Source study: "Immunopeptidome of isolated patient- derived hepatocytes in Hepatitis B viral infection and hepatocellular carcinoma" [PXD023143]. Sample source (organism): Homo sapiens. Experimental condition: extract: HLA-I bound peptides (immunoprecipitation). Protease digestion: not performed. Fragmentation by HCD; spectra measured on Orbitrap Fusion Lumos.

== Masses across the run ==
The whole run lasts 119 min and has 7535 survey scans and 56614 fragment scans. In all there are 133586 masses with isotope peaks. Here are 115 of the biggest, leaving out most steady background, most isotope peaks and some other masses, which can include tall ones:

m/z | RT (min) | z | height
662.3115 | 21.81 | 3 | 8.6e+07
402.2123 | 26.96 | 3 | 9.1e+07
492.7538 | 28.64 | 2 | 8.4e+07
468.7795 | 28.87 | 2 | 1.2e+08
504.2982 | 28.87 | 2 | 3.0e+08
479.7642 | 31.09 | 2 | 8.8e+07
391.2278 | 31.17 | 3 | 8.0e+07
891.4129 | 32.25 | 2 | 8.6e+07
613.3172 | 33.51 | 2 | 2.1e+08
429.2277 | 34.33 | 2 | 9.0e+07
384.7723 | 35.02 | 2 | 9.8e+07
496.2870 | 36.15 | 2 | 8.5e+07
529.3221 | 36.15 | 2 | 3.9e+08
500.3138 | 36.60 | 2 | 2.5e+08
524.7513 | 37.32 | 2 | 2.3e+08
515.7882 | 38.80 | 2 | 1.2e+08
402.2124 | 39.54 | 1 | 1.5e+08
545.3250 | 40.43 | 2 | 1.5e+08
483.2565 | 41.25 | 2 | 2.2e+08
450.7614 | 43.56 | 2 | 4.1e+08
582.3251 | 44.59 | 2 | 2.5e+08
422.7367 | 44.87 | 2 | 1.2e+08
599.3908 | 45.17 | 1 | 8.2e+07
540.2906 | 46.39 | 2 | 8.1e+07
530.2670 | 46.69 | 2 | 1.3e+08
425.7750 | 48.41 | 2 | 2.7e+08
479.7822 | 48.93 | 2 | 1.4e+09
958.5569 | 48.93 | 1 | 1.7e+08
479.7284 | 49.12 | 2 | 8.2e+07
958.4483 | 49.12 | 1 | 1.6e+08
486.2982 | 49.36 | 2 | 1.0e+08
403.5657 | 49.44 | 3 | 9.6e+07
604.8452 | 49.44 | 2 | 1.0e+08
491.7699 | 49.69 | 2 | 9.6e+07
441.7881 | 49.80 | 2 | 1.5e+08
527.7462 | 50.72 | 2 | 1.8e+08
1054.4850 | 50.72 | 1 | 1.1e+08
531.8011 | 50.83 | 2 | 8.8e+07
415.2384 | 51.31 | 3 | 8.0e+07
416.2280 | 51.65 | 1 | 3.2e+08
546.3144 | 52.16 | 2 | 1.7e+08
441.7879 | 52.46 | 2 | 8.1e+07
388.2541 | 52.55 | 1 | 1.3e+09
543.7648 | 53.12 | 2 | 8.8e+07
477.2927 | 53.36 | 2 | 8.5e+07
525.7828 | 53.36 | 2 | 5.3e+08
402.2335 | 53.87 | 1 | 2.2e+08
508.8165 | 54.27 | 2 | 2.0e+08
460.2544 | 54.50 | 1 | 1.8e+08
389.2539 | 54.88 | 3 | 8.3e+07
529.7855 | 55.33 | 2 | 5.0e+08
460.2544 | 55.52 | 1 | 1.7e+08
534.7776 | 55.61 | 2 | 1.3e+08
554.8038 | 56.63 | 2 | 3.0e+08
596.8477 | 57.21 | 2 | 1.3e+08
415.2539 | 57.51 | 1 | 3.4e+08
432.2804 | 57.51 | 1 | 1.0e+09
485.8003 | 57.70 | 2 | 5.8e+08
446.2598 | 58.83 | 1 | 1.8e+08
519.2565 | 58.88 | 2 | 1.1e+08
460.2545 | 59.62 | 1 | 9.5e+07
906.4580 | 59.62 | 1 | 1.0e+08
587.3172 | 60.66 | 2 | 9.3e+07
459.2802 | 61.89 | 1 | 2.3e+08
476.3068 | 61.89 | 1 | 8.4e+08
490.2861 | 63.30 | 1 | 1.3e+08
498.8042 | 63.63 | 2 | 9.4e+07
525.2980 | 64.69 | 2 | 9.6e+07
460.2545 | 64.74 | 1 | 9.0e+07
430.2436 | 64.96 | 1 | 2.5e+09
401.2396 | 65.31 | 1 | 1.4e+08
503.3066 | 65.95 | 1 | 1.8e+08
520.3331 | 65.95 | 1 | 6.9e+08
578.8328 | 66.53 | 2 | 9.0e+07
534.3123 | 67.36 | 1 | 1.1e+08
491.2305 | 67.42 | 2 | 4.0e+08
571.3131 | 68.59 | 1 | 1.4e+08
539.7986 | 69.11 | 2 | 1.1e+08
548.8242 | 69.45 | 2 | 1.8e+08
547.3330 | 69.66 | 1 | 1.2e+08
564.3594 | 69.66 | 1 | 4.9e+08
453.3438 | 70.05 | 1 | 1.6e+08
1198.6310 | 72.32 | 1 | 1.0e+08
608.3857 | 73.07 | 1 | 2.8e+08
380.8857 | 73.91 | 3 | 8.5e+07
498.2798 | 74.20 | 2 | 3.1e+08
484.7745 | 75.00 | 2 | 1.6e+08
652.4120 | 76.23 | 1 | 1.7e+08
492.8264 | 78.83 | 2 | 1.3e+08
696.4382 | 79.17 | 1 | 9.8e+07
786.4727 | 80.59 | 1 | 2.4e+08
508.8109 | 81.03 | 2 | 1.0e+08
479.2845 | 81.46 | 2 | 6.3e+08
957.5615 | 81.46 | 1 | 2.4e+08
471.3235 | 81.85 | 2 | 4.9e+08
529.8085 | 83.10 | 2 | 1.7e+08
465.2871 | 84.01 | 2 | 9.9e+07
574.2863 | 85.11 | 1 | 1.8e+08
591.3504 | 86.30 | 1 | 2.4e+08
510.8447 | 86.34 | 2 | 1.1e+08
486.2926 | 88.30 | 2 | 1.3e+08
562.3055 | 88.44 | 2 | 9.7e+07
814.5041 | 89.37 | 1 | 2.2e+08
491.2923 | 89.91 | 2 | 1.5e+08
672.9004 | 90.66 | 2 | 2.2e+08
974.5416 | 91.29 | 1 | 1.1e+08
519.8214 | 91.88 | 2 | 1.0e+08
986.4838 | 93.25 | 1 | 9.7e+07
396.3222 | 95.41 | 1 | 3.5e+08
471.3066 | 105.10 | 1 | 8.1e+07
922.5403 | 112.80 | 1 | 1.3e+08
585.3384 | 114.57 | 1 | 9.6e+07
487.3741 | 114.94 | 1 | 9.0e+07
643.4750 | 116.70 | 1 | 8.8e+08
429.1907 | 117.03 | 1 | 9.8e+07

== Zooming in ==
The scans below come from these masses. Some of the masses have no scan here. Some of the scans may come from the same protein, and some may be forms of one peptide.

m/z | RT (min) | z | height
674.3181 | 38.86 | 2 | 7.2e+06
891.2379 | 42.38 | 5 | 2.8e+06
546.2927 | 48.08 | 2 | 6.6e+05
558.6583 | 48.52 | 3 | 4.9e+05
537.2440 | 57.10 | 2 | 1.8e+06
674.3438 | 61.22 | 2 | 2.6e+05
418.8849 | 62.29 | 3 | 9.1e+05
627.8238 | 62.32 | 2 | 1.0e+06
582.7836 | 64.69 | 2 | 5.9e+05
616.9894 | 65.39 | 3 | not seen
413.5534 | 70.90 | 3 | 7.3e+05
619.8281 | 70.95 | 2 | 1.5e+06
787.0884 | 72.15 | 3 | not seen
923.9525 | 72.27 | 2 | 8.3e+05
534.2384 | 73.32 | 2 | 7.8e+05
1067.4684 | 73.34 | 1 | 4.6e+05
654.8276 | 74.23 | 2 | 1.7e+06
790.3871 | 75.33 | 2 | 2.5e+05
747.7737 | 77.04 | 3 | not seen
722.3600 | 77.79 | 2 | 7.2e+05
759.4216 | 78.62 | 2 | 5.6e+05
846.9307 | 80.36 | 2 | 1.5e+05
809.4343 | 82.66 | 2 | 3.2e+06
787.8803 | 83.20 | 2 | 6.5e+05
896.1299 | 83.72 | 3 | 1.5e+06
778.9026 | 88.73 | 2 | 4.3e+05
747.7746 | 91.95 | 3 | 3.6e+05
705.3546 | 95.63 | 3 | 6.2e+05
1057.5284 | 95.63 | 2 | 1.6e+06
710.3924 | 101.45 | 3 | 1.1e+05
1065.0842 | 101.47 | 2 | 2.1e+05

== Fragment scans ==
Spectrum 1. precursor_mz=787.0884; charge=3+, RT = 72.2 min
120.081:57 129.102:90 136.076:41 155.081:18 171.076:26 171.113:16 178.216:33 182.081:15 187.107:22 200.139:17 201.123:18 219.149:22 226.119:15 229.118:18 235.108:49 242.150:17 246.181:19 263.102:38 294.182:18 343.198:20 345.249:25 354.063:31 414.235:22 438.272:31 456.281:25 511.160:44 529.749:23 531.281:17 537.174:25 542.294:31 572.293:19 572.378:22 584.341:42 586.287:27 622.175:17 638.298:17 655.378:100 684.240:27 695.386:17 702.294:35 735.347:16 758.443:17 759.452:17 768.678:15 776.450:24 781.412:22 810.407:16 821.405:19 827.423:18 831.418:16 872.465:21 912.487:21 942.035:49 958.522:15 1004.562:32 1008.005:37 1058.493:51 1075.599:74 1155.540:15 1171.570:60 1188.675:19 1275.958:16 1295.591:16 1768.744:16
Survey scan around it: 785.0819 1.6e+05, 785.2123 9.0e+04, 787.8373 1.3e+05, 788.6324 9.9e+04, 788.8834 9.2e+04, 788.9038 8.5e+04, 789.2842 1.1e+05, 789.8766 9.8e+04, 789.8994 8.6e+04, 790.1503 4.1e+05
Peak labels:
| m/z | ion |
|---|---|
| 246.181 | y2 +KV |
| 345.249 | y3 +V |
| 776.450 | y7 |
| 1004.562 | y9 +EV |
| 1075.599 | y10 +A |
| 1188.675 | y11 +I |
| 942.035 | y17++ |
| 263.102 | b2 +DF |
| 1058.493 | b9 |
| 529.749 | b9++ |
| 1171.570 | b10 +L |
| 586.287 | b10++ |
| 1008.005 | b18++ |
| 758.443 | y7-H2O |
| 235.108 | a2 |
| 781.412 | prec-NH3+++ |
| 343.198 | internal-KDV |
| 695.386 | internal-PNKQNL |
| 120.081 | imm F |
Candidate: DFVDPNKQNLIAEVSTKDVKV - 0.99
Protein: Carbamoyl-phosphate synthase [ammonia], mitochondrial (CPS1, P31327)

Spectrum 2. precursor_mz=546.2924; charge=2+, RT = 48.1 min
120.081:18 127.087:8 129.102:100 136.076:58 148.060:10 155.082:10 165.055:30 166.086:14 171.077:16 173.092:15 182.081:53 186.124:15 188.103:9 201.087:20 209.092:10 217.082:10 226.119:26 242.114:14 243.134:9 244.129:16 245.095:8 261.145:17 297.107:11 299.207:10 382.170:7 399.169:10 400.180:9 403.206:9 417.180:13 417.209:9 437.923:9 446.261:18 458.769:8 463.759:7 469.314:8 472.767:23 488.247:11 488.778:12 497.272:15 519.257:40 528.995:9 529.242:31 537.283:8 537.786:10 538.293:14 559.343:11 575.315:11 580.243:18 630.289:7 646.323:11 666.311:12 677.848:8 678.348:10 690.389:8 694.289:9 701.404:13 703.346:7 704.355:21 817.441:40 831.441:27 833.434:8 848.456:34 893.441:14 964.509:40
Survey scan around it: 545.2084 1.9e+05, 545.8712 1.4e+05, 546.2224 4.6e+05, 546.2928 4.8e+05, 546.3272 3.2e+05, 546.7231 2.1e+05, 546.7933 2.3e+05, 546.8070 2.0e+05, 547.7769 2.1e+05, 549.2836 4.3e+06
Peak labels:
| m/z | ion |
|---|---|
| 148.060 | y1 +E |
| 261.145 | y2 +I |
| 446.261 | y4 +GK |
| 559.343 | y5 +L |
| 690.389 | y6 +M |
| 848.456 | y8 +GT |
| 488.778 | y9++ +K |
| 244.129 | b2 +DK |
| 646.323 | b6 |
| 703.346 | b7 +G |
| 831.441 | b8 +K |
| 472.767 | b9++ +I |
| 243.134 | y2-H2O |
| 226.119 | b2-H2O |
| 463.759 | b9-H2O++ |
| 537.283 | prec-H2O++ |
| 299.207 | internal-LGK |
| 537.786 | prec-H2O++ M+1 |
Candidate: DKGTMLGKIE - 0.99
Protein: Carbamoyl-phosphate synthase [ammonia], mitochondrial (CPS1, P31327)

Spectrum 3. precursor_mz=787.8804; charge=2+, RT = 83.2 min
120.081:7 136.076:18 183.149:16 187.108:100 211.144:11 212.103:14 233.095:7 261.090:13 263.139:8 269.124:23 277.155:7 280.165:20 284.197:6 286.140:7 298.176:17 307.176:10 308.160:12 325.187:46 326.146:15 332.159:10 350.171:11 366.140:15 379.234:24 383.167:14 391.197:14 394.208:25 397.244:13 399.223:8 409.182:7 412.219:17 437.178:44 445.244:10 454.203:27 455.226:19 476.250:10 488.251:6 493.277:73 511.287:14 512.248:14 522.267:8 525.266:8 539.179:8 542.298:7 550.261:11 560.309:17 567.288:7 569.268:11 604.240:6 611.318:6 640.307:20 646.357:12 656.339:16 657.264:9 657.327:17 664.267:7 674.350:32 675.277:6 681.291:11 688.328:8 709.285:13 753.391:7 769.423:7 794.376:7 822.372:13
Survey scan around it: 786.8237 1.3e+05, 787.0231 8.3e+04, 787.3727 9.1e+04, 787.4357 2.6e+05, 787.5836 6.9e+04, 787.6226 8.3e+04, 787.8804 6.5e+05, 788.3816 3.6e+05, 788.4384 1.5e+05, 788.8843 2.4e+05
Peak labels:
| m/z | ion |
|---|---|
| 187.108 | y2 +PA |
| 455.226 | y5 +PGN |
| 512.248 | y6 +G |
| 569.268 | y7 +G |
| 640.307 | y8 +A |
| 753.391 | y9 +I |
| 261.090 | b2 +ME |
| 539.179 | b4 +YD |
| 709.285 | b6 +GI |
| 822.372 | b7 +L |
| 233.095 | a2 |
| 681.291 | a6 |
| 794.376 | a7 |
| 212.103 | internal-GGP |
| 269.124 | internal-PGN |
| 284.197 | internal-GIL |
| 286.140 | internal-DGI |
| 326.146 | internal-GPGN |
| 399.223 | internal-DGIL |
| 136.076 | imm Y |
Candidate: MEYDGILIAGGPGNPA - 0.99
Protein: Carbamoyl-phosphate synthase [ammonia], mitochondrial (CPS1, P31327)

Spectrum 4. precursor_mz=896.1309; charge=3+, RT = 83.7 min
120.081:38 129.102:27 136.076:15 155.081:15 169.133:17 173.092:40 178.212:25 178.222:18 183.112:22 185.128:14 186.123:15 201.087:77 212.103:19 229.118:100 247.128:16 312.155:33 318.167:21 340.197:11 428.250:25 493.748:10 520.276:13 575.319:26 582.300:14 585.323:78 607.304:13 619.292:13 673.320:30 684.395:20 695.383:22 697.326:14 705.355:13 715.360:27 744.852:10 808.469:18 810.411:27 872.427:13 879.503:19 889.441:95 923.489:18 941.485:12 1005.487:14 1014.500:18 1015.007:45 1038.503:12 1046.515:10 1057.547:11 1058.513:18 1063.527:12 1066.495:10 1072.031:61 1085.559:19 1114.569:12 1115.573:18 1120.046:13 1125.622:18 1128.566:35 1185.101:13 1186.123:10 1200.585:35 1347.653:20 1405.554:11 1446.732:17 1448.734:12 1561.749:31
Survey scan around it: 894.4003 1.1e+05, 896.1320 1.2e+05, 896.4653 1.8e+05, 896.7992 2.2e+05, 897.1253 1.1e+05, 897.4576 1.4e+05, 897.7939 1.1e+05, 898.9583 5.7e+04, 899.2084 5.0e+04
Peak labels:
| m/z | ion |
|---|---|
| 247.128 | y2 +EV |
| 318.167 | y3 +A |
| 1125.622 | y10 |
| 186.123 | b2 +GK |
| 428.250 | b4 +IE |
| 575.319 | b5 +F |
| 889.441 | b8 +EGQ |
| 493.748 | b9++ +P |
| 1085.559 | b10 +V |
| 1200.585 | b11 +D |
| 1347.653 | b12 +F |
| 1446.732 | b13 +V |
| 1561.749 | b14 +D |
| 1015.007 | b18++ |
| 1072.031 | b19++ +N |
| 1128.566 | b20++ +L |
| 1185.101 | b21++ +I |
| 229.118 | y2-H2O |
| 715.360 | b13-NH3++ |
| 1120.046 | b20-NH3++ |
| 173.092 | internal-AE-CO |
| 185.128 | internal-IA |
| 201.087 | internal-AE |
| 212.103 | internal-PN |
| 312.155 | internal-PVD |
| 340.197 | internal-PNK |
| 582.300 | internal-PNKQN |
| 673.320 | internal-PVDFVD |
| 695.383 | internal-PNKQNL |
| 120.081 | imm F |
Candidate: GKIEFEGQPVDFVDPNKQNLIAEV - 0.99
Protein: Carbamoyl-phosphate synthase [ammonia], mitochondrial (CPS1, P31327)

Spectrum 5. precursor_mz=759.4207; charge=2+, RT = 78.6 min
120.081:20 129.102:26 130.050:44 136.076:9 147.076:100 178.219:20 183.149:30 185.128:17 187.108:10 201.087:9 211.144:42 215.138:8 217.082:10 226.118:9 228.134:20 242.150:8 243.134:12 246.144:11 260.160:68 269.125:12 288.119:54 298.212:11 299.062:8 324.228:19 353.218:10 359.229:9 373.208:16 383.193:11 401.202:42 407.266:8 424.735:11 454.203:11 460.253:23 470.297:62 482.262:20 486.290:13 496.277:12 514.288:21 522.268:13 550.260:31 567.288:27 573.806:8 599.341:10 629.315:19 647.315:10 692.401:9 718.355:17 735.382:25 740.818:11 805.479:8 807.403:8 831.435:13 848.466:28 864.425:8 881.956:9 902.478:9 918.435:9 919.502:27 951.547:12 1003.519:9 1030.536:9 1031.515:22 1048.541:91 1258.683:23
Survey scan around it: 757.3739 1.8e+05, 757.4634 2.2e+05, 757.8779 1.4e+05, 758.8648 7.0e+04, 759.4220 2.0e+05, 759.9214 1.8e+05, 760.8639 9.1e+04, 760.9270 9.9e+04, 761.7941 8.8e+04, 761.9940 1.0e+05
Peak labels:
| m/z | ion |
|---|---|
| 147.076 | y1 +Q |
| 260.160 | y2 +I |
| 470.297 | y4 +PL |
| 599.341 | y5 +E |
| 951.547 | y9 |
| 185.128 | b2 +IA |
| 242.150 | b3 +G |
| 567.288 | b7 |
| 735.382 | b9 +PA |
| 848.466 | b10 +L |
| 919.502 | b11 +A |
| 1048.541 | b12 +E |
| 1258.683 | b14 +PL |
| 130.050 | y1-NH3 |
| 243.134 | y2-NH3 |
| 550.260 | b7-NH3 |
| 647.315 | b8-NH3 |
| 718.355 | b9-NH3 |
| 831.435 | b10-NH3 |
| 902.478 | b11-NH3 |
| 1030.536 | b12-H2O |
| 1031.515 | b12-NH3 |
| 183.149 | internal-PL-CO |
| 201.087 | internal-AE |
| 211.144 | internal-PL |
| 269.125 | internal-PGN |
| 324.228 | internal-PLI |
| 353.218 | internal-PALA |
| 482.262 | internal-PALAE |
Candidate: IAGGPGNPALAEPLIQ - 0.99
Protein: Carbamoyl-phosphate synthase [ammonia], mitochondrial (CPS1, P31327)

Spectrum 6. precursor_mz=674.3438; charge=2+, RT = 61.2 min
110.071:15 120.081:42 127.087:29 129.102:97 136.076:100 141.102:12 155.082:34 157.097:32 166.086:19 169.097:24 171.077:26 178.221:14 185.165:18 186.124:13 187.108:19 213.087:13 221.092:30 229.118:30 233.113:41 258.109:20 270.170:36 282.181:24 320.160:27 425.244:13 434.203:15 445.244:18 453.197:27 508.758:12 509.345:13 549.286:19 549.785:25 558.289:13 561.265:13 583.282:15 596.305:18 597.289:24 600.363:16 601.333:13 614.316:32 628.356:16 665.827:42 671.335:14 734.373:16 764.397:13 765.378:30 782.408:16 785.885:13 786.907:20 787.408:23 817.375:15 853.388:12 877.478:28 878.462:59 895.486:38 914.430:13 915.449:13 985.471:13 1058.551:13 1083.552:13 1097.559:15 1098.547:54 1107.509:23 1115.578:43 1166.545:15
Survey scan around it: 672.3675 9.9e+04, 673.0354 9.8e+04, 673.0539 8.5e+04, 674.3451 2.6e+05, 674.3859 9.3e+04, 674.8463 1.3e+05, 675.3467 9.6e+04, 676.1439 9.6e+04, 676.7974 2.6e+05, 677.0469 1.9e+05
Peak labels:
| m/z | ion |
|---|---|
| 233.113 | y2 +VD |
| 453.197 | y4 +YG |
| 734.373 | y7 +PAI |
| 258.109 | b2 +QE |
| 614.316 | b5 +EKV |
| 782.408 | b7 +PA |
| 895.486 | b8 +I |
| 1058.551 | b9 +Y |
| 1115.578 | b10 +G |
| 558.289 | b10++ |
| 596.305 | b5-H2O |
| 597.289 | b5-NH3 |
| 764.397 | b7-H2O |
| 765.378 | b7-NH3 |
| 877.478 | b8-H2O |
| 878.462 | b8-NH3 |
| 1097.559 | b10-H2O |
| 1098.547 | b10-NH3 |
| 549.286 | b10-H2O++ |
| 549.785 | b10-NH3++ |
| 665.827 | prec-NH3++ |
| 129.102 | internal-GV-CO |
| 141.102 | internal-PA-CO |
| 157.097 | internal-GV |
| 169.097 | internal-PA |
| 221.092 | internal-YG |
| 282.181 | internal-PAI |
| 320.160 | internal-YGV |
| 445.244 | internal-PAIY |
| 601.333 | internal-PAIYGV |
| 136.076 | imm Y |
Candidate: QEEKVPAIYGVD - 0.99
Protein: Carbamoyl-phosphate synthase [ammonia], mitochondrial (CPS1, P31327)

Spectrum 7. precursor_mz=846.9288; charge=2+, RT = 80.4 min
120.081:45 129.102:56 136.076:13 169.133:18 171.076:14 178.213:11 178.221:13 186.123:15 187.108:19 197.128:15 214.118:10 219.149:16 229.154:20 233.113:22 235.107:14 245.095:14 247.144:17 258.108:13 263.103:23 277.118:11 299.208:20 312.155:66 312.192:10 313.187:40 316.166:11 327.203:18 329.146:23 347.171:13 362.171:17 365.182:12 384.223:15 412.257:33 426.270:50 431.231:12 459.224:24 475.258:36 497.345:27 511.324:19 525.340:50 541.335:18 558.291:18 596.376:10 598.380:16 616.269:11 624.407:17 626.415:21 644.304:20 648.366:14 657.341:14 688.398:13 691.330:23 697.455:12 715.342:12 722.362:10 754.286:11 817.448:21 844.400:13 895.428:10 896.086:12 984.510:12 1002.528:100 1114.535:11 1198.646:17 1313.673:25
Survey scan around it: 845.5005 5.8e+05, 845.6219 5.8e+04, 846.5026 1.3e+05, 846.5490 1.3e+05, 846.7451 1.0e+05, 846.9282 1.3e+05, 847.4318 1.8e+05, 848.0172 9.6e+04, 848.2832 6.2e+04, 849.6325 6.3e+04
Peak labels:
| m/z | ion |
|---|---|
| 233.113 | y2 +VD |
| 691.330 | y6 |
| 299.208 | b3 +LGK |
| 541.335 | b5 +IE |
| 688.398 | b6 +F |
| 817.448 | b7 +E |
| 1002.528 | b9 +GQ |
| 1198.646 | b11 +PV |
| 1313.673 | b12 +D |
| 657.341 | b12++ |
| 362.171 | y3-H2O |
| 984.510 | b9-H2O |
| 722.362 | b13-NH3++ |
| 312.155 | internal-PVD |
| 459.224 | internal-PVDF |
| 558.291 | internal-PVDFV |
| 120.081 | imm F |
Candidate: LGKIEFEGQPVDFVD - 0.99
Protein: Carbamoyl-phosphate synthase [ammonia], mitochondrial (CPS1, P31327)

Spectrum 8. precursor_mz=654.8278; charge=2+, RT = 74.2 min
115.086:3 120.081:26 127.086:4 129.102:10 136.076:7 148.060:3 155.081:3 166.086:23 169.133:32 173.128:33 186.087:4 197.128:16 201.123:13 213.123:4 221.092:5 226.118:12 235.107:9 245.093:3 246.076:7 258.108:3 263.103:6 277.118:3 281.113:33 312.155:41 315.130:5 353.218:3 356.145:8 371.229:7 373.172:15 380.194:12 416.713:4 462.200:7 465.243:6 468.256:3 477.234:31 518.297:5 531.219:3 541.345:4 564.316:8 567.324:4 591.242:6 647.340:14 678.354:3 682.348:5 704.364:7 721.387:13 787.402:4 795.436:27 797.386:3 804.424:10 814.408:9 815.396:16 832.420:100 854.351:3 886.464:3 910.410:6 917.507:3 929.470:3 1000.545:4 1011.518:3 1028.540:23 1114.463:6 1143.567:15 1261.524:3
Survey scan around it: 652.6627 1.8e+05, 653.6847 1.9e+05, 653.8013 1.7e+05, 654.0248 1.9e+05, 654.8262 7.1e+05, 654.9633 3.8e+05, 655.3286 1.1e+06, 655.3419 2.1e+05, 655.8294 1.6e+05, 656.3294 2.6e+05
Peak labels:
| m/z | ion |
|---|---|
| 166.086 | y1 +F |
| 281.113 | y2 +D |
| 477.234 | y4 +PV |
| 371.229 | b3 +KIE |
| 518.297 | b4 +F |
| 647.340 | b5 +E |
| 704.364 | b6 +G |
| 832.420 | b7 +Q |
| 416.713 | b7++ |
| 929.470 | b8 +P |
| 465.243 | b8++ |
| 1028.540 | b9 +V |
| 1143.567 | b10 +D |
| 263.103 | y2-H2O |
| 353.218 | b3-H2O |
| 814.408 | b7-H2O |
| 815.396 | b7-NH3 |
| 1011.518 | b9-NH3 |
| 804.424 | a7 |
| 1000.545 | a9 |
| 169.133 | internal-PV-CO |
| 186.087 | internal-GQ |
| 197.128 | internal-PV |
| 226.118 | internal-QP |
| 277.118 | internal-EF |
| 312.155 | internal-PVD |
| 315.130 | internal-EGQ |
| 462.200 | internal-FEGQ |
| 120.081 | imm F |
Candidate: KIEFEGQPVDF - 0.99
Protein: Carbamoyl-phosphate synthase [ammonia], mitochondrial (CPS1, P31327)

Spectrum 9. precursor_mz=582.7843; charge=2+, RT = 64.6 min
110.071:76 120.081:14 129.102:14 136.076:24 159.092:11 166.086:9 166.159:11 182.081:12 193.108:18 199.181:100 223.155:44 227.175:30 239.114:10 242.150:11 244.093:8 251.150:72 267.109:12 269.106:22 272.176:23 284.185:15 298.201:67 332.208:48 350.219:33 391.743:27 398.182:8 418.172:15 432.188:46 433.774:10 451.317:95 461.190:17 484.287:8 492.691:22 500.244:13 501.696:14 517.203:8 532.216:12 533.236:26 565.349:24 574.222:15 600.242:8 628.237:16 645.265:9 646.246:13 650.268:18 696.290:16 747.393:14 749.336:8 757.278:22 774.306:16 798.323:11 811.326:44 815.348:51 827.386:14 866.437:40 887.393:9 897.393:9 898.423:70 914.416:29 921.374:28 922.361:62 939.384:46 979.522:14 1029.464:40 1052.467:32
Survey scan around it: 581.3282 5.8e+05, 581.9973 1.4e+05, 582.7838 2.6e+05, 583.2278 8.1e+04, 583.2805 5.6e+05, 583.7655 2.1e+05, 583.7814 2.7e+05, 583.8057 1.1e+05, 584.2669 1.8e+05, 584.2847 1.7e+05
Peak labels:
| m/z | ion |
|---|---|
| 166.086 | y1 +F |
| 418.172 | y3 +HD |
| 532.216 | y4 +N |
| 815.348 | y6 +PW |
| 914.416 | y7 +V |
| 251.150 | b2 +HL |
| 350.219 | b3 +V |
| 747.393 | b6 +PWN |
| 500.244 | b8++ +HD |
| 798.323 | y6-NH3 |
| 897.393 | y7-NH3 |
| 332.208 | b3-H2O |
| 866.437 | b7-H2O |
| 223.155 | a2 |
| 398.182 | internal-PWN |
| 650.268 | internal-PWNHD |
| 110.071 | imm H |
| 120.081 | imm F |
| 159.092 | imm W |
Candidate: HLVPWNHDF - 0.99
Protein: Carbamoyl-phosphate synthase [ammonia], mitochondrial (CPS1, P31327)
Probable second peptide in the scan: ILQDYTHEF (2+), giving b2 227.175, y3 432.188, y4 533.236, y6 811.326, y7 939.384, y8 1052.467

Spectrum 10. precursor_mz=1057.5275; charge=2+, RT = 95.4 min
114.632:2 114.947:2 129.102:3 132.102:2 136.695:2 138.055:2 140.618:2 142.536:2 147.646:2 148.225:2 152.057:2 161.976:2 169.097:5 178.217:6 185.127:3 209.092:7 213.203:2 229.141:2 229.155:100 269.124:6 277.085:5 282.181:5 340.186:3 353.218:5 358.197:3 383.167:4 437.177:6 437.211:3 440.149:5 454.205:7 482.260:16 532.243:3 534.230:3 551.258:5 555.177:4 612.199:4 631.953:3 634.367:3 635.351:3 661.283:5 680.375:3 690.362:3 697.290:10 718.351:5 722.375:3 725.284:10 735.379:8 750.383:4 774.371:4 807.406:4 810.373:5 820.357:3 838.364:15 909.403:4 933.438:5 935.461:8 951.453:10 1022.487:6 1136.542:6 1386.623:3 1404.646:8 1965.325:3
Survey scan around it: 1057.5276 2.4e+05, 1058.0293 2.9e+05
Peak labels:
| m/z | ion |
|---|---|
| 132.102 | y1 +L |
| 229.155 | y2 +P |
| 358.197 | y3 +E |
| 277.085 | b2 +M[Oxidation]E |
| 440.149 | b3 +Y |
| 555.177 | b4 +D |
| 612.199 | b5 +G |
| 725.284 | b6 +I |
| 838.364 | b7 +L |
| 951.453 | b8 +I |
| 1022.487 | b9 +A |
| 1404.646 | b14 |
| 340.186 | y3-H2O |
| 661.283 | b6-CH4SO |
| 774.371 | b7-CH4SO |
| 820.357 | b7-H2O |
| 933.438 | b8-H2O |
| 697.290 | a6 |
| 810.373 | a7 |
| 169.097 | internal-PA |
| 185.127 | internal-IA |
| 269.124 | internal-PGN |
| 282.181 | internal-PAL |
| 353.218 | internal-PALA |
| 437.211 | internal-PGNPA |
| 482.260 | internal-PALAE |
Candidate: M[Oxidation]EYDGILIAGGPGNPALAEPL - 0.99
Protein: Carbamoyl-phosphate synthase [ammonia], mitochondrial (CPS1, P31327)

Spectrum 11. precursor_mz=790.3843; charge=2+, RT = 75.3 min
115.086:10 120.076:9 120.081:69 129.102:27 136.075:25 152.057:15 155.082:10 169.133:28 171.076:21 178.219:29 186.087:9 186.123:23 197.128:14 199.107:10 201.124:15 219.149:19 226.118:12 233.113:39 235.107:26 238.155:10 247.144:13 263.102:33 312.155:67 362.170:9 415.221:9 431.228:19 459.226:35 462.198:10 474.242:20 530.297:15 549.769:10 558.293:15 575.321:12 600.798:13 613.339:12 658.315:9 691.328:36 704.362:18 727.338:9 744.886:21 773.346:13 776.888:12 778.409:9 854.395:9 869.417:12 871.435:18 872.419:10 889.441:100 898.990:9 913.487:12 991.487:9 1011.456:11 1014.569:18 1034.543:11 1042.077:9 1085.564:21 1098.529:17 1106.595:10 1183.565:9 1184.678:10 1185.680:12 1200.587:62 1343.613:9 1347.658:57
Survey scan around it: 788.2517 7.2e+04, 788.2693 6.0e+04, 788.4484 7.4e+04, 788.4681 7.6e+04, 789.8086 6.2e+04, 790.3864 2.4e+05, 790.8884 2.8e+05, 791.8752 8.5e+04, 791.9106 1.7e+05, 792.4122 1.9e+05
Against scan 7, the neutral mass is about 113.09 Da lighter. Shared peaks include scan 7's y2 and y6. Moved by the same mass: scan 7's b3 to 186.123 (b2 here), b6 to 575.321 (b5 here), b7 to 704.362 (b6 here), b9 to 889.441 (b8 here), b11 to 1085.564 (b10 here).
Peak labels:
| m/z | ion |
|---|---|
| 233.113 | y2 +VD |
| 691.328 | y6 |
| 186.123 | b2 +GK |
| 575.321 | b5 +IEF |
| 704.362 | b6 +E |
| 889.441 | b8 +GQ |
| 1085.564 | b10 +PV |
| 1200.587 | b11 +D |
| 600.798 | b11++ |
| 1347.658 | b12 +F |
| 362.170 | y3-H2O |
| 558.293 | b5-NH3 |
| 871.435 | b8-H2O |
| 872.419 | b8-NH3 |
| 1183.565 | b11-NH3 |
| 169.133 | internal-PV-CO |
| 186.087 | internal-GQ |
| 197.128 | internal-PV |
| 219.149 | internal-FV-CO |
| 226.118 | internal-QP |
| 235.107 | internal-DF-CO |
| 247.144 | internal-FV |
| 263.102 | internal-DF |
| 312.155 | internal-PVD |
| 459.226 | internal-PVDF |
| 462.198 | internal-FEGQ |
| 120.081 | imm F |
Candidate: GKIEFEGQPVDFVD - 0.95
Protein: Carbamoyl-phosphate synthase [ammonia], mitochondrial (CPS1, P31327)

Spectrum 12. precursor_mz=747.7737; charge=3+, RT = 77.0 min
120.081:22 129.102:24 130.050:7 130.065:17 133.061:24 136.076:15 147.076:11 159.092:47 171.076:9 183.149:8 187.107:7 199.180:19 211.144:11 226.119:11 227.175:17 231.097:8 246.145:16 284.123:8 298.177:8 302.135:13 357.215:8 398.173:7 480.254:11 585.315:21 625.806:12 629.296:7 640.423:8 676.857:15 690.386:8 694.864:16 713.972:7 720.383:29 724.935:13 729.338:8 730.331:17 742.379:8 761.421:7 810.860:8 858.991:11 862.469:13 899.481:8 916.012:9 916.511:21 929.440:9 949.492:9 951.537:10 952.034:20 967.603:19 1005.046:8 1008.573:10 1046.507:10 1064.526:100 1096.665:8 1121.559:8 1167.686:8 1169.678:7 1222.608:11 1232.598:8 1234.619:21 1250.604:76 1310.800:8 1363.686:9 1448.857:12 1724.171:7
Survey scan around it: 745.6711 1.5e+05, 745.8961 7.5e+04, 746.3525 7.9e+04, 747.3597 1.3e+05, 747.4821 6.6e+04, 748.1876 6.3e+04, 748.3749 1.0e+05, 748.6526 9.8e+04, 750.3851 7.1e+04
Peak labels:
| m/z | ion |
|---|---|
| 967.603 | y8 |
| 1167.686 | y10 +AE |
| 1448.857 | y13 +PAL |
| 724.935 | y13++ |
| 858.991 | y16++ +PGN |
| 916.012 | y18++ +GG |
| 951.537 | y19++ +A |
| 227.175 | b2 +IL |
| 129.102 | y1-H2O |
| 199.180 | a2 |
| 952.034 | y19++ M+1 |
Candidate: ILIAGGPGNPALAEPLIQNVRK - 0.90
Protein: Carbamoyl-phosphate synthase [ammonia], mitochondrial (CPS1, P31327)

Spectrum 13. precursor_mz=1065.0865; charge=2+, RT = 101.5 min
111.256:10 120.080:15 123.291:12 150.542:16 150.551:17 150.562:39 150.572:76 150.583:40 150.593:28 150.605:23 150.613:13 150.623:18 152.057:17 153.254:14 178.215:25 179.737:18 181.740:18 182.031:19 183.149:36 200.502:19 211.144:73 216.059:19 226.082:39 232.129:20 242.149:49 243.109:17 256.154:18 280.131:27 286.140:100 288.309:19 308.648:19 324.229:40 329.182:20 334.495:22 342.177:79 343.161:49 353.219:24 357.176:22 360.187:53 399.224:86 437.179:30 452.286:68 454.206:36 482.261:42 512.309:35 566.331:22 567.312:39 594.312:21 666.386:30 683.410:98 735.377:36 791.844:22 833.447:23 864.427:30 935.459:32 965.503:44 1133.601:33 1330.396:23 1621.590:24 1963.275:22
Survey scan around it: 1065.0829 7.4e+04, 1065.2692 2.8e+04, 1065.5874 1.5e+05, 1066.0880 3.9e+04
Peak labels:
| m/z | ion |
|---|---|
| 232.129 | y2 +NV |
| 360.187 | y3 +Q |
| 683.410 | y6 +PLI |
| 286.140 | b3 +DGI |
| 399.224 | b4 +L |
| 512.309 | b5 +I |
| 965.503 | b11 |
| 1133.601 | b13 +PA |
| 342.177 | y3-H2O |
| 343.161 | y3-NH3 |
| 666.386 | y6-NH3 |
| 833.447 | b10-H2O |
| 242.149 | internal-IAG |
| 324.229 | internal-PLI |
| 353.219 | internal-PALA |
| 452.286 | internal-PLIQ |
| 482.261 | internal-PALAE |
| 566.331 | internal-PLIQN |
Candidate: DGILIAGGPGNPALAEPLIQNV - 0.90
Protein: Carbamoyl-phosphate synthase [ammonia], mitochondrial (CPS1, P31327)

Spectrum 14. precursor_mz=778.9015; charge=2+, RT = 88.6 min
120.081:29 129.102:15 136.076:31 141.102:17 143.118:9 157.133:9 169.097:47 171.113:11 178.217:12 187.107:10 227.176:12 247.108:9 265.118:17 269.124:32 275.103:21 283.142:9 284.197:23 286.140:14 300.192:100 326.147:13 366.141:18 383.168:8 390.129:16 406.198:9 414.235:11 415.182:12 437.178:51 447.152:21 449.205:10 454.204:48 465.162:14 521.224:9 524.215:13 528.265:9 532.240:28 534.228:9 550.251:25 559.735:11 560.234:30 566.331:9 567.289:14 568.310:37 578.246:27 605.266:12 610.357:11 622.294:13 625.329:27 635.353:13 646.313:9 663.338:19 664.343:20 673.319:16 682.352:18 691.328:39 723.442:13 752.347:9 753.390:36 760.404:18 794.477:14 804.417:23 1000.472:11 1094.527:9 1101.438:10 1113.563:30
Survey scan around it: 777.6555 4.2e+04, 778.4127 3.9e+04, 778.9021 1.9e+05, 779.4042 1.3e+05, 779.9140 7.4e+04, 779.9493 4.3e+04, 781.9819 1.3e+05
Peak labels:
| m/z | ion |
|---|---|
| 300.192 | y3 +PAL |
| 414.235 | y4 +N |
| 568.310 | y6 +PG |
| 625.329 | y7 +G |
| 682.352 | y8 +G |
| 753.390 | y9 +A |
| 465.162 | b4 |
| 578.246 | b5 +I |
| 691.328 | b6 +L |
| 804.417 | b7 +I |
| 275.103 | b2-H2O |
| 390.129 | b3-H2O |
| 447.152 | b4-H2O |
| 560.234 | b5-H2O |
| 673.319 | b6-H2O |
| 265.118 | a2 |
| 550.251 | a5 |
| 663.338 | a6 |
| 269.124 | internal-PGN |
| 283.142 | internal-NPA |
| 284.197 | internal-GIL |
| 286.140 | internal-DGI |
| 326.147 | internal-GPGN |
| 449.205 | internal-YDGI |
| 136.076 | imm Y |
Candidate: EYDGILIAGGPGNPAL - 0.99
Protein: Carbamoyl-phosphate synthase [ammonia], mitochondrial (CPS1, P31327)

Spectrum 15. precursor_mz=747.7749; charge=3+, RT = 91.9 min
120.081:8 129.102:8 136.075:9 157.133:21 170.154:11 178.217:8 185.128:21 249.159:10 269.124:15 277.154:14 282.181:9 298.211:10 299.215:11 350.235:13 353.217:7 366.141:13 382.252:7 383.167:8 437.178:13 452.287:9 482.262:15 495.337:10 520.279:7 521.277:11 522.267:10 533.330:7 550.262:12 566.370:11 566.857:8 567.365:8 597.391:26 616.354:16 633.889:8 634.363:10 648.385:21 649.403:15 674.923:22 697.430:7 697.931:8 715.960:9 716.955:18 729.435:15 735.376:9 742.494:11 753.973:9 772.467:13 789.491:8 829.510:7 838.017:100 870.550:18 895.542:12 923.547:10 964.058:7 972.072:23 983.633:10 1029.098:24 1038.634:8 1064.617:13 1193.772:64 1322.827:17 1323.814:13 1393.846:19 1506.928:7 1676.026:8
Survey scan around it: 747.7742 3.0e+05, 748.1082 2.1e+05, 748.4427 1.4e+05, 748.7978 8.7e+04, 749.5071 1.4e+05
Relative to scan 5, the neutral mass is about 723.48 Da heavier. Shared peaks include scan 5's b2 and b9. Moved by the same mass: that scan's y1 to 870.550 (y7 here), y2 to 983.633 (y8 here), y4 to 1193.772 (y10 here), y5 to 1322.827 (y11 here).
Peak labels:
| m/z | ion |
|---|---|
| 742.494 | y6 |
| 870.550 | y7 +Q |
| 983.633 | y8 +I |
| 1193.772 | y10 +PL |
| 597.391 | y10++ |
| 1322.827 | y11 +E |
| 1393.846 | y12 +A |
| 697.430 | y12++ |
| 1506.928 | y13 +L |
| 753.973 | y13++ |
| 789.491 | y14++ +A |
| 838.017 | y15++ +P |
| 923.547 | y17++ +GN |
| 972.072 | y18++ +P |
| 1029.098 | y20++ +GG |
| 1064.617 | y21++ +A |
| 185.128 | b2 +IA |
| 735.376 | b9 |
| 829.510 | y15-NH3++ |
| 550.262 | b7-NH3 |
| 157.133 | a2 |
| 269.124 | internal-PGN |
| 282.181 | internal-PAL |
| 353.217 | internal-PALA |
| 452.287 | internal-PLIQ |
| 482.262 | internal-PALAE |
| 697.931 | y12++ M+1 |
Candidate: IAGGPGNPALAEPLIQNVRKIL - 0.99
Protein: Carbamoyl-phosphate synthase [ammonia], mitochondrial (CPS1, P31327)

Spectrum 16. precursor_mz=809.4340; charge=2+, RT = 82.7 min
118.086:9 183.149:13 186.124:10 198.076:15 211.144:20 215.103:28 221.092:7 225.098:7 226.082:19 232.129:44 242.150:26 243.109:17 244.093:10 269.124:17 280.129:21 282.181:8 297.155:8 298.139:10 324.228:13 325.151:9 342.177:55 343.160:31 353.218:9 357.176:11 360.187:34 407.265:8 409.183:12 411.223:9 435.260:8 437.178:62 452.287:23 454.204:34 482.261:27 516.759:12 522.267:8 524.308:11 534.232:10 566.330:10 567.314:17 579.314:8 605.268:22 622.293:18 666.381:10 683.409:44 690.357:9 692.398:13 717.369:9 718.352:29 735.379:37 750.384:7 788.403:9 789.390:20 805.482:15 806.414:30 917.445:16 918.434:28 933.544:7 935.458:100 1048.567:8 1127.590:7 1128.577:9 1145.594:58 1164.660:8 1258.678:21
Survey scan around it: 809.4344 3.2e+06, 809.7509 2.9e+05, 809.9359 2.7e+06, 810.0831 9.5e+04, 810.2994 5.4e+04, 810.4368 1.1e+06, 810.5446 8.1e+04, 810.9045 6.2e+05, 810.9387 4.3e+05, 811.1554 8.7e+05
Relative to scan 13, the neutral mass is about 511.30 Da lighter. The peaks in common include that scan's y2, y3 and y6. Moved by the same mass: that scan's b11 to 454.204 (b6 here), b13 to 622.293 (b8 here).
Peak labels:
| m/z | ion |
|---|---|
| 118.086 | y1 +V |
| 232.129 | y2 +N |
| 360.187 | y3 +Q |
| 683.409 | y6 +PLI |
| 1164.660 | y11 |
| 454.204 | b6 |
| 622.293 | b8 +PA |
| 735.379 | b9 +L |
| 806.414 | b10 +A |
| 935.458 | b11 +E |
| 1145.594 | b13 +PL |
| 1258.678 | b14 +I |
| 215.103 | y2-NH3 |
| 342.177 | y3-H2O |
| 343.160 | y3-NH3 |
| 666.381 | y6-NH3 |
| 437.178 | b6-NH3 |
| 534.232 | b7-NH3 |
| 605.268 | b8-NH3 |
| 717.369 | b9-H2O |
| 718.352 | b9-NH3 |
| 788.403 | b10-H2O |
| 789.390 | b10-NH3 |
| 917.445 | b11-H2O |
| 918.434 | b11-NH3 |
| 1127.590 | b13-H2O |
| 1128.577 | b13-NH3 |
| 183.149 | internal-PL-CO |
| 211.144 | internal-PL |
| 242.150 | internal-IQ |
| 243.109 | internal-QN |
| 269.124 | internal-PGN |
| 280.129 | internal-AEP-H2O |
| 282.181 | internal-PAL |
| 298.139 | internal-AEP |
| 324.228 | internal-PLI |
| 353.218 | internal-PALA |
| 411.223 | internal-LAEP |
| 452.287 | internal-PLIQ |
| 482.261 | internal-PALAE |
| 566.330 | internal-PLIQN |
| 579.314 | internal-PALAEP |
Candidate: AGGPGNPALAEPLIQNV - 0.98
Protein: Carbamoyl-phosphate synthase [ammonia], mitochondrial (CPS1, P31327)

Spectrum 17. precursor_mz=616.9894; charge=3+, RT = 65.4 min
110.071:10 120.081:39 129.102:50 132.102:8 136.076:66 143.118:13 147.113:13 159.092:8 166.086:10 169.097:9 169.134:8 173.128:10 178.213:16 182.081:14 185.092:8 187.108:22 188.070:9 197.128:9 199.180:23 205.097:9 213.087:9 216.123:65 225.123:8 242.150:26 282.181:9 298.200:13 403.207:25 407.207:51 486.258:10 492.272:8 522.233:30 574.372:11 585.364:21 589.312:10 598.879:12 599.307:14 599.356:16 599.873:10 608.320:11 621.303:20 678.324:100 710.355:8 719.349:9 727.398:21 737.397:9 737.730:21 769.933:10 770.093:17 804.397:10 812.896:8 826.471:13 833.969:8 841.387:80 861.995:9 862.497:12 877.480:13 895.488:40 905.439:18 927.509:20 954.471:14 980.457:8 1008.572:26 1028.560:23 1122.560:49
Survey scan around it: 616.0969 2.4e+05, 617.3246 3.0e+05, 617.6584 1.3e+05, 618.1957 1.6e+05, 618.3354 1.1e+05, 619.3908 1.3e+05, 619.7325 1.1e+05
Peak labels:
| m/z | ion |
|---|---|
| 407.207 | y3 +TRM |
| 522.233 | y4 +D |
| 621.303 | y5 +V |
| 678.324 | y6 +G |
| 841.387 | y7 +Y |
| 954.471 | y8 +I |
| 1122.560 | y10 +PA |
| 242.150 | b2 +LQ |
| 727.398 | b6 |
| 895.488 | b8 +PA |
| 1008.572 | b9 +I |
| 225.123 | b2-NH3 |
| 877.480 | b8-H2O |
| 169.097 | internal-PA |
| 169.134 | internal-VP-CO |
| 197.128 | internal-VP |
| 282.181 | internal-PAI |
| 486.258 | internal-EEKV |
| 136.076 | imm Y |
Candidate: LQEEKVPAIYGVDTRM - 0.99
Protein: Carbamoyl-phosphate synthase [ammonia], mitochondrial (CPS1, P31327)

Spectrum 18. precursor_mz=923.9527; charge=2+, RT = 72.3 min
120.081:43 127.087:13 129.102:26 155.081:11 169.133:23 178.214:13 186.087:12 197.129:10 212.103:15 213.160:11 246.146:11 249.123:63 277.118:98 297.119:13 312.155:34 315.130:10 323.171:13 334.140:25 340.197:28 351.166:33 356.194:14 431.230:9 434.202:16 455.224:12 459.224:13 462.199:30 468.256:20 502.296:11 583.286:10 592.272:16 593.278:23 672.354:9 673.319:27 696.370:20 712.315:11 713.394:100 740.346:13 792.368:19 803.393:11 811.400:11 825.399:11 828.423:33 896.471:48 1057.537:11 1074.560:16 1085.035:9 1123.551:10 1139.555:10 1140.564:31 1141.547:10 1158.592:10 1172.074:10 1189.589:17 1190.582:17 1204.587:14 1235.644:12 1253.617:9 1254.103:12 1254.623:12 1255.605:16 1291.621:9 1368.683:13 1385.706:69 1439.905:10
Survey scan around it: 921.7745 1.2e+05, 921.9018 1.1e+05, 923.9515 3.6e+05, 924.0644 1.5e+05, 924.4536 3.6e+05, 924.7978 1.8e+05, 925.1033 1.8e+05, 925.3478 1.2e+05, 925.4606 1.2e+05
Peak labels:
| m/z | ion |
|---|---|
| 246.146 | y2 +NL |
| 502.296 | y4 +KQ |
| 713.394 | y6 +PN |
| 828.423 | y7 +D |
| 1074.560 | y9 +FV |
| 1189.589 | y10 +D |
| 1385.706 | y12 +PV |
| 277.118 | b2 +FE |
| 334.140 | b3 +G |
| 462.199 | b4 +Q |
| 356.194 | y3-H2O |
| 696.370 | y6-NH3 |
| 811.400 | y7-NH3 |
| 1057.537 | y9-NH3 |
| 1368.683 | y12-NH3 |
| 249.123 | a2 |
| 434.202 | a4 |
| 169.133 | internal-PV-CO |
| 186.087 | internal-GQ |
| 197.129 | internal-PV |
| 212.103 | internal-PN |
| 297.119 | internal-EGQ-H2O |
| 312.155 | internal-PVD |
| 315.130 | internal-EGQ |
| 340.197 | internal-PNK |
| 455.224 | internal-DPNK |
| 459.224 | internal-PVDF |
| 468.256 | internal-PNKQ |
| 673.319 | internal-PVDFVD |
| 120.081 | imm F |
Candidate: FEGQPVDFVDPNKQNL - 0.99
Protein: Carbamoyl-phosphate synthase [ammonia], mitochondrial (CPS1, P31327)

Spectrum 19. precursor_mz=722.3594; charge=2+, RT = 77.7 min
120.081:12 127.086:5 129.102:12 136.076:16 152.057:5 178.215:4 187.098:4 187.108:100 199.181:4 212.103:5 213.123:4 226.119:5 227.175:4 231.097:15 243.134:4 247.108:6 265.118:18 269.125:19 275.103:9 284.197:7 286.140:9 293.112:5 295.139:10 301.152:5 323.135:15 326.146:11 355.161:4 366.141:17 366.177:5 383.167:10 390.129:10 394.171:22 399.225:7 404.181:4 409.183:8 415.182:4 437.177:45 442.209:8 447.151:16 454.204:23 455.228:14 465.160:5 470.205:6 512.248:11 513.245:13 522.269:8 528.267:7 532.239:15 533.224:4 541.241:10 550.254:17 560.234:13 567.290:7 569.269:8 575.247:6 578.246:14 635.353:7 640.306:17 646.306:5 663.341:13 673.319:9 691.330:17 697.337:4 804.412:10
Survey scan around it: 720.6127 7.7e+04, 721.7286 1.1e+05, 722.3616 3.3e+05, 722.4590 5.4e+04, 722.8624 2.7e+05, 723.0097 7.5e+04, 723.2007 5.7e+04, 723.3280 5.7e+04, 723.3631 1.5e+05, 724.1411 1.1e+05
Compared with scan 14, the neutral mass is about 113.08 Da lighter. Recurring here: scan 14's b4, b5, b6 and b7. Moved by the same mass: scan 14's y3 to 187.108 (y2 here), y4 to 301.152 (y3 here), y6 to 455.228 (y5 here), y7 to 512.248 (y6 here), y8 to 569.269 (y7 here).
Peak labels:
| m/z | ion |
|---|---|
| 187.108 | y2 +PA |
| 301.152 | y3 +N |
| 455.228 | y5 +PG |
| 512.248 | y6 +G |
| 569.269 | y7 +G |
| 640.306 | y8 +A |
| 293.112 | b2 +EY |
| 465.160 | b4 +DG |
| 578.246 | b5 +I |
| 691.330 | b6 +L |
| 804.412 | b7 +I |
| 275.103 | b2-H2O |
| 390.129 | b3-H2O |
| 447.151 | b4-H2O |
| 560.234 | b5-H2O |
| 673.319 | b6-H2O |
| 265.118 | a2 |
| 550.254 | a5 |
| 663.341 | a6 |
| 199.181 | internal-IL-CO |
| 212.103 | internal-NP |
| 227.175 | internal-IL |
| 269.125 | internal-PGN |
| 284.197 | internal-GIL |
| 286.140 | internal-DGI |
| 326.146 | internal-GPGN |
| 366.177 | internal-PGNP |
| 399.225 | internal-DGIL |
| 136.076 | imm Y |
Candidate: EYDGILIAGGPGNPA - 0.99
Protein: Carbamoyl-phosphate synthase [ammonia], mitochondrial (CPS1, P31327)

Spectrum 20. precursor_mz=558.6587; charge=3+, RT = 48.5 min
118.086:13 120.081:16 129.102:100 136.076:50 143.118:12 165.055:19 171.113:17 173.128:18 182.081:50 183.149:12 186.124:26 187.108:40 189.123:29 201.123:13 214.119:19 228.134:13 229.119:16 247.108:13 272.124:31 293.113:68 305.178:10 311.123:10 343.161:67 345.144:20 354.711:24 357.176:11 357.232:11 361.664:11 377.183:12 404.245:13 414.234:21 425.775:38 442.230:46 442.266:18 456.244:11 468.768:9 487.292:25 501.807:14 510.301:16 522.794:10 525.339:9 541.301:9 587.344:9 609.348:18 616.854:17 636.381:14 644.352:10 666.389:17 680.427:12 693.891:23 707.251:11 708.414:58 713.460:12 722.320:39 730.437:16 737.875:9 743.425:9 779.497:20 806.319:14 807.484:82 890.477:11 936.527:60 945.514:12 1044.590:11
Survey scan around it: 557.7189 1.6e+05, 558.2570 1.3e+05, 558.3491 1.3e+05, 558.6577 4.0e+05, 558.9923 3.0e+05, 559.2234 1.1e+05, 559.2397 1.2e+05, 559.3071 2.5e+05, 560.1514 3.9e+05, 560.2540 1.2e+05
Peak labels:
| m/z | ion |
|---|---|
| 118.086 | y1 +V |
| 189.123 | y2 +A |
| 713.460 | y7 |
| 357.232 | y7++ |
| 616.854 | y12++ |
| 666.389 | y13++ +V |
| 730.437 | y14++ +K |
| 487.292 | y14+++ |
| 442.266 | b4 |
| 644.352 | b12++ |
| 693.891 | b13++ +V |
| 743.425 | b14++ +V |
| 171.113 | y2-H2O |
| 187.108 | a2 |
| 136.076 | imm Y |
Candidate: DVKVYGKGNPTKVVAV - 0.99
Protein: Carbamoyl-phosphate synthase [ammonia], mitochondrial (CPS1, P31327)

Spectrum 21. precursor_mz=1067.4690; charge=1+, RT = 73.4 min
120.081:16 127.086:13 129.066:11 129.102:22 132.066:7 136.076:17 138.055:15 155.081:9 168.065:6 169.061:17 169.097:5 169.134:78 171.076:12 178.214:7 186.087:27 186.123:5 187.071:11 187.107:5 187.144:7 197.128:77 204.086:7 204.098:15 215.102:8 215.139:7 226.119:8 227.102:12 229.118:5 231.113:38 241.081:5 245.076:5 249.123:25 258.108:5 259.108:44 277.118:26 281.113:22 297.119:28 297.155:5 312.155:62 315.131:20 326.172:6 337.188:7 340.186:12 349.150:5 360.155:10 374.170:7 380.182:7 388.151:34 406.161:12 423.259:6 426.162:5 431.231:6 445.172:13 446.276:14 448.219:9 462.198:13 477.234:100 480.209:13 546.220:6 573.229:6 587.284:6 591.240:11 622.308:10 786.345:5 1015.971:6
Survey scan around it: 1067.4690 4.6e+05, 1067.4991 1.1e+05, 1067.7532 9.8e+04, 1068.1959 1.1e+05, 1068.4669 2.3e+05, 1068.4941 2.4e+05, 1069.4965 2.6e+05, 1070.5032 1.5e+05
Compared with scan 8, this peptide measures about 241.18 Da lighter. Shared peaks include scan 8's y2 and y4. Moved by the same mass: that scan's b4 to 277.118 (b2 here), b5 to 406.161 (b3 here), b7 to 591.240 (b5 here).
Peak labels:
| m/z | ion |
|---|---|
| 281.113 | y2 +DF |
| 380.182 | y3 +V |
| 477.234 | y4 +P |
| 277.118 | b2 +EF |
| 406.161 | b3 +E |
| 591.240 | b5 +GQ |
| 587.284 | y5-H2O |
| 445.172 | b4-H2O |
| 573.229 | b5-H2O |
| 249.123 | a2 |
| 297.119 | internal-EGQ-H2O |
| 312.155 | internal-PVD |
| 315.131 | internal-EGQ |
| 462.198 | internal-FEGQ |
| 120.081 | imm F |
Candidate: EFEGQPVDF - 0.99
Protein: Carbamoyl-phosphate synthase [ammonia], mitochondrial (CPS1, P31327)

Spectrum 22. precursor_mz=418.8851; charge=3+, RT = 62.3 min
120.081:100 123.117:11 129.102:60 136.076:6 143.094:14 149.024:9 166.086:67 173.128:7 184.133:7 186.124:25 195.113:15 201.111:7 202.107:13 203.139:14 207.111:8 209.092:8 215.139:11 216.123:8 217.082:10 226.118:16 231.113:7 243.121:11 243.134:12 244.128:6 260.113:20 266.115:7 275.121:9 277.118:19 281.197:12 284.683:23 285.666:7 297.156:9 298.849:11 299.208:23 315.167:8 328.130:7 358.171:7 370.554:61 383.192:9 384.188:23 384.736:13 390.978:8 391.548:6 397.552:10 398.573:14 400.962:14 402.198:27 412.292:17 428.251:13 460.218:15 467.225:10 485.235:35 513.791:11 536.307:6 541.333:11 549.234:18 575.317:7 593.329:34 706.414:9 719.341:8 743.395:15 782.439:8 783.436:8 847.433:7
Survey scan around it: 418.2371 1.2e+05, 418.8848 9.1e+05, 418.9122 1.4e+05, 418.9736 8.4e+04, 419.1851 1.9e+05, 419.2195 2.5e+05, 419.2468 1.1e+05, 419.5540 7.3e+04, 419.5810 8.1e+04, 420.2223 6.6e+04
Peak labels:
| m/z | ion |
|---|---|
| 166.086 | y1 +F |
| 536.307 | y4 +KIE |
| 593.329 | y5 +G |
| 706.414 | y6 +L |
| 244.128 | b2 +DK |
| 402.198 | b4 +GT |
| 549.234 | b5 +M[Oxidation] |
| 275.121 | b5++ |
| 719.341 | b7 +LG |
| 847.433 | b8 +K |
| 277.118 | y2-H2O |
| 575.317 | y5-H2O |
| 226.118 | b2-H2O |
| 384.188 | b4-H2O |
| 485.235 | b5-CH4SO |
| 266.115 | b5-H2O++ |
| 783.436 | b8-CH4SO |
| 397.552 | prec-CH4SO+++ |
| 299.208 | internal-LGK |
| 412.292 | internal-LGKI |
| 428.251 | internal-GKIE |
| 120.081 | imm F |
Candidate: DKGTM[Oxidation]LGKIEF - 0.99
Protein: Carbamoyl-phosphate synthase [ammonia], mitochondrial (CPS1, P31327)

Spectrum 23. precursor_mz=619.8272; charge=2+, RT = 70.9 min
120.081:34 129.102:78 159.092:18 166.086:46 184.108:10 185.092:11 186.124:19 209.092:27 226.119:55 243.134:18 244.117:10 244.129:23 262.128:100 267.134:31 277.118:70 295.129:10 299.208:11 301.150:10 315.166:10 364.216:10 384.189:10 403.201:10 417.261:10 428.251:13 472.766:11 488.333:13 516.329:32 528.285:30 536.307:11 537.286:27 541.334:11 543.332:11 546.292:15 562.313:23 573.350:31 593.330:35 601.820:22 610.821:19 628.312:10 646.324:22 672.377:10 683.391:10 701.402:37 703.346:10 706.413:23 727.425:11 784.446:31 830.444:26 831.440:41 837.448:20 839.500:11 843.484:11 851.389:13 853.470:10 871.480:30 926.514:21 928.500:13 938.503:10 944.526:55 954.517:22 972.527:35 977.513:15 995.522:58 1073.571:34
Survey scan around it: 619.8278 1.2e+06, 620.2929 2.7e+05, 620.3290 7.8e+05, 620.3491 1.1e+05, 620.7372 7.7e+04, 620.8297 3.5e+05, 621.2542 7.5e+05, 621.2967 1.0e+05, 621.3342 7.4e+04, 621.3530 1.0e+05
Compared with scan 22, the neutral mass is about 15.99 Da lighter. Shared peaks include scan 22's b2, y1, y4, y5 and y6. Shifted by that mass: scan 22's b7 to 703.346, b8 to 831.440.
Peak labels:
| m/z | ion |
|---|---|
| 166.086 | y1 +F |
| 295.129 | y2 +E |
| 536.307 | y4 +KI |
| 593.330 | y5 +G |
| 706.413 | y6 +L |
| 837.448 | y7 +M |
| 938.503 | y8 +T |
| 995.522 | y9 +G |
| 562.313 | y10++ +K |
| 244.129 | b2 +DK |
| 301.150 | b3 +G |
| 646.324 | b6 +TML |
| 703.346 | b7 +G |
| 831.440 | b8 +K |
| 944.526 | b9 +I |
| 472.766 | b9++ |
| 1073.571 | b10 +E |
| 537.286 | b10++ |
| 277.118 | y2-H2O |
| 977.513 | y9-H2O |
| 226.119 | b2-H2O |
| 384.189 | b4-H2O |
| 628.312 | b6-H2O |
| 926.514 | b9-H2O |
| 528.285 | b10-H2O++ |
| 610.821 | prec-H2O++ |
| 186.124 | internal-KG |
| 243.134 | internal-IE |
| 299.208 | internal-LGK |
| 403.201 | internal-GTML |
| 428.251 | internal-GKIE |
| 120.081 | imm F |
Candidate: DKGTMLGKIEF - 0.99
Protein: Carbamoyl-phosphate synthase [ammonia], mitochondrial (CPS1, P31327)

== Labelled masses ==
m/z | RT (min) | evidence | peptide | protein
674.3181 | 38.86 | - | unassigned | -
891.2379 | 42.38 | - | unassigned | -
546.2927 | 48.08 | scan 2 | DKGTMLGKIE | CPS1
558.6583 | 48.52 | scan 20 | DVKVYGKGNPTKVVAV | CPS1
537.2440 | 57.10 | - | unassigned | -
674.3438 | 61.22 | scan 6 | QEEKVPAIYGVD | CPS1
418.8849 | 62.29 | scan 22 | DKGTM[Oxidation]LGKIEF | CPS1
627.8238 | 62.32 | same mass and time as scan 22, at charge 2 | DKGTM[Oxidation]LGKIEF | CPS1
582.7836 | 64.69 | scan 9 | HLVPWNHDF | CPS1
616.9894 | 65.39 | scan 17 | LQEEKVPAIYGVDTRM | CPS1
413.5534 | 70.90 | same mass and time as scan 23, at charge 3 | DKGTMLGKIEF | CPS1
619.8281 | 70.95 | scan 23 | DKGTMLGKIEF | CPS1
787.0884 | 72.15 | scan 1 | DFVDPNKQNLIAEVSTKDVKV | CPS1
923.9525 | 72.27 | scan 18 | FEGQPVDFVDPNKQNL | CPS1
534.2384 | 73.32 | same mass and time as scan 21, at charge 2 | EFEGQPVDF | CPS1
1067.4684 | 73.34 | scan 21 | EFEGQPVDF | CPS1
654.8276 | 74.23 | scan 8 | KIEFEGQPVDF | CPS1
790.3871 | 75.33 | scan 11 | GKIEFEGQPVDFVD | CPS1
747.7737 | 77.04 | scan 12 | ILIAGGPGNPALAEPLIQNVRK | CPS1
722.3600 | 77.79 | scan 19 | EYDGILIAGGPGNPA | CPS1
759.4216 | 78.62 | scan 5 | IAGGPGNPALAEPLIQ | CPS1
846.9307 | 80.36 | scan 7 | LGKIEFEGQPVDFVD | CPS1
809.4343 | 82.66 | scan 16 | AGGPGNPALAEPLIQNV | CPS1
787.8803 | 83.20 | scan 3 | MEYDGILIAGGPGNPA | CPS1
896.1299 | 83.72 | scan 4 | GKIEFEGQPVDFVDPNKQNLIAEV | CPS1
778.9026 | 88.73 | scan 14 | EYDGILIAGGPGNPAL | CPS1
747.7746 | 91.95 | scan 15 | IAGGPGNPALAEPLIQNVRKIL | CPS1
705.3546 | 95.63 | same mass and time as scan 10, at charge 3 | M[Oxidation]EYDGILIAGGPGNPALAEPL | CPS1
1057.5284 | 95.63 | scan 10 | M[Oxidation]EYDGILIAGGPGNPALAEPL | CPS1
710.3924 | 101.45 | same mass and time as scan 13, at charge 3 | DGILIAGGPGNPALAEPLIQNV | CPS1
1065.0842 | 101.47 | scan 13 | DGILIAGGPGNPALAEPLIQNV | CPS1

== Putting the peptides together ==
- Scans 1, 2, 3, 4, 5, 6, 7, 8, 9, 10, 11, 12, 13, 14, 15, 16, 17, 18, 19, 20, 21, 22 and 23: 22 peptides of Carbamoyl-phosphate synthase [ammonia], mitochondrial (CPS1, P31327). These scans cover residues 153-168, 175-223, 243-251 and 254-282 of its 1500 residues.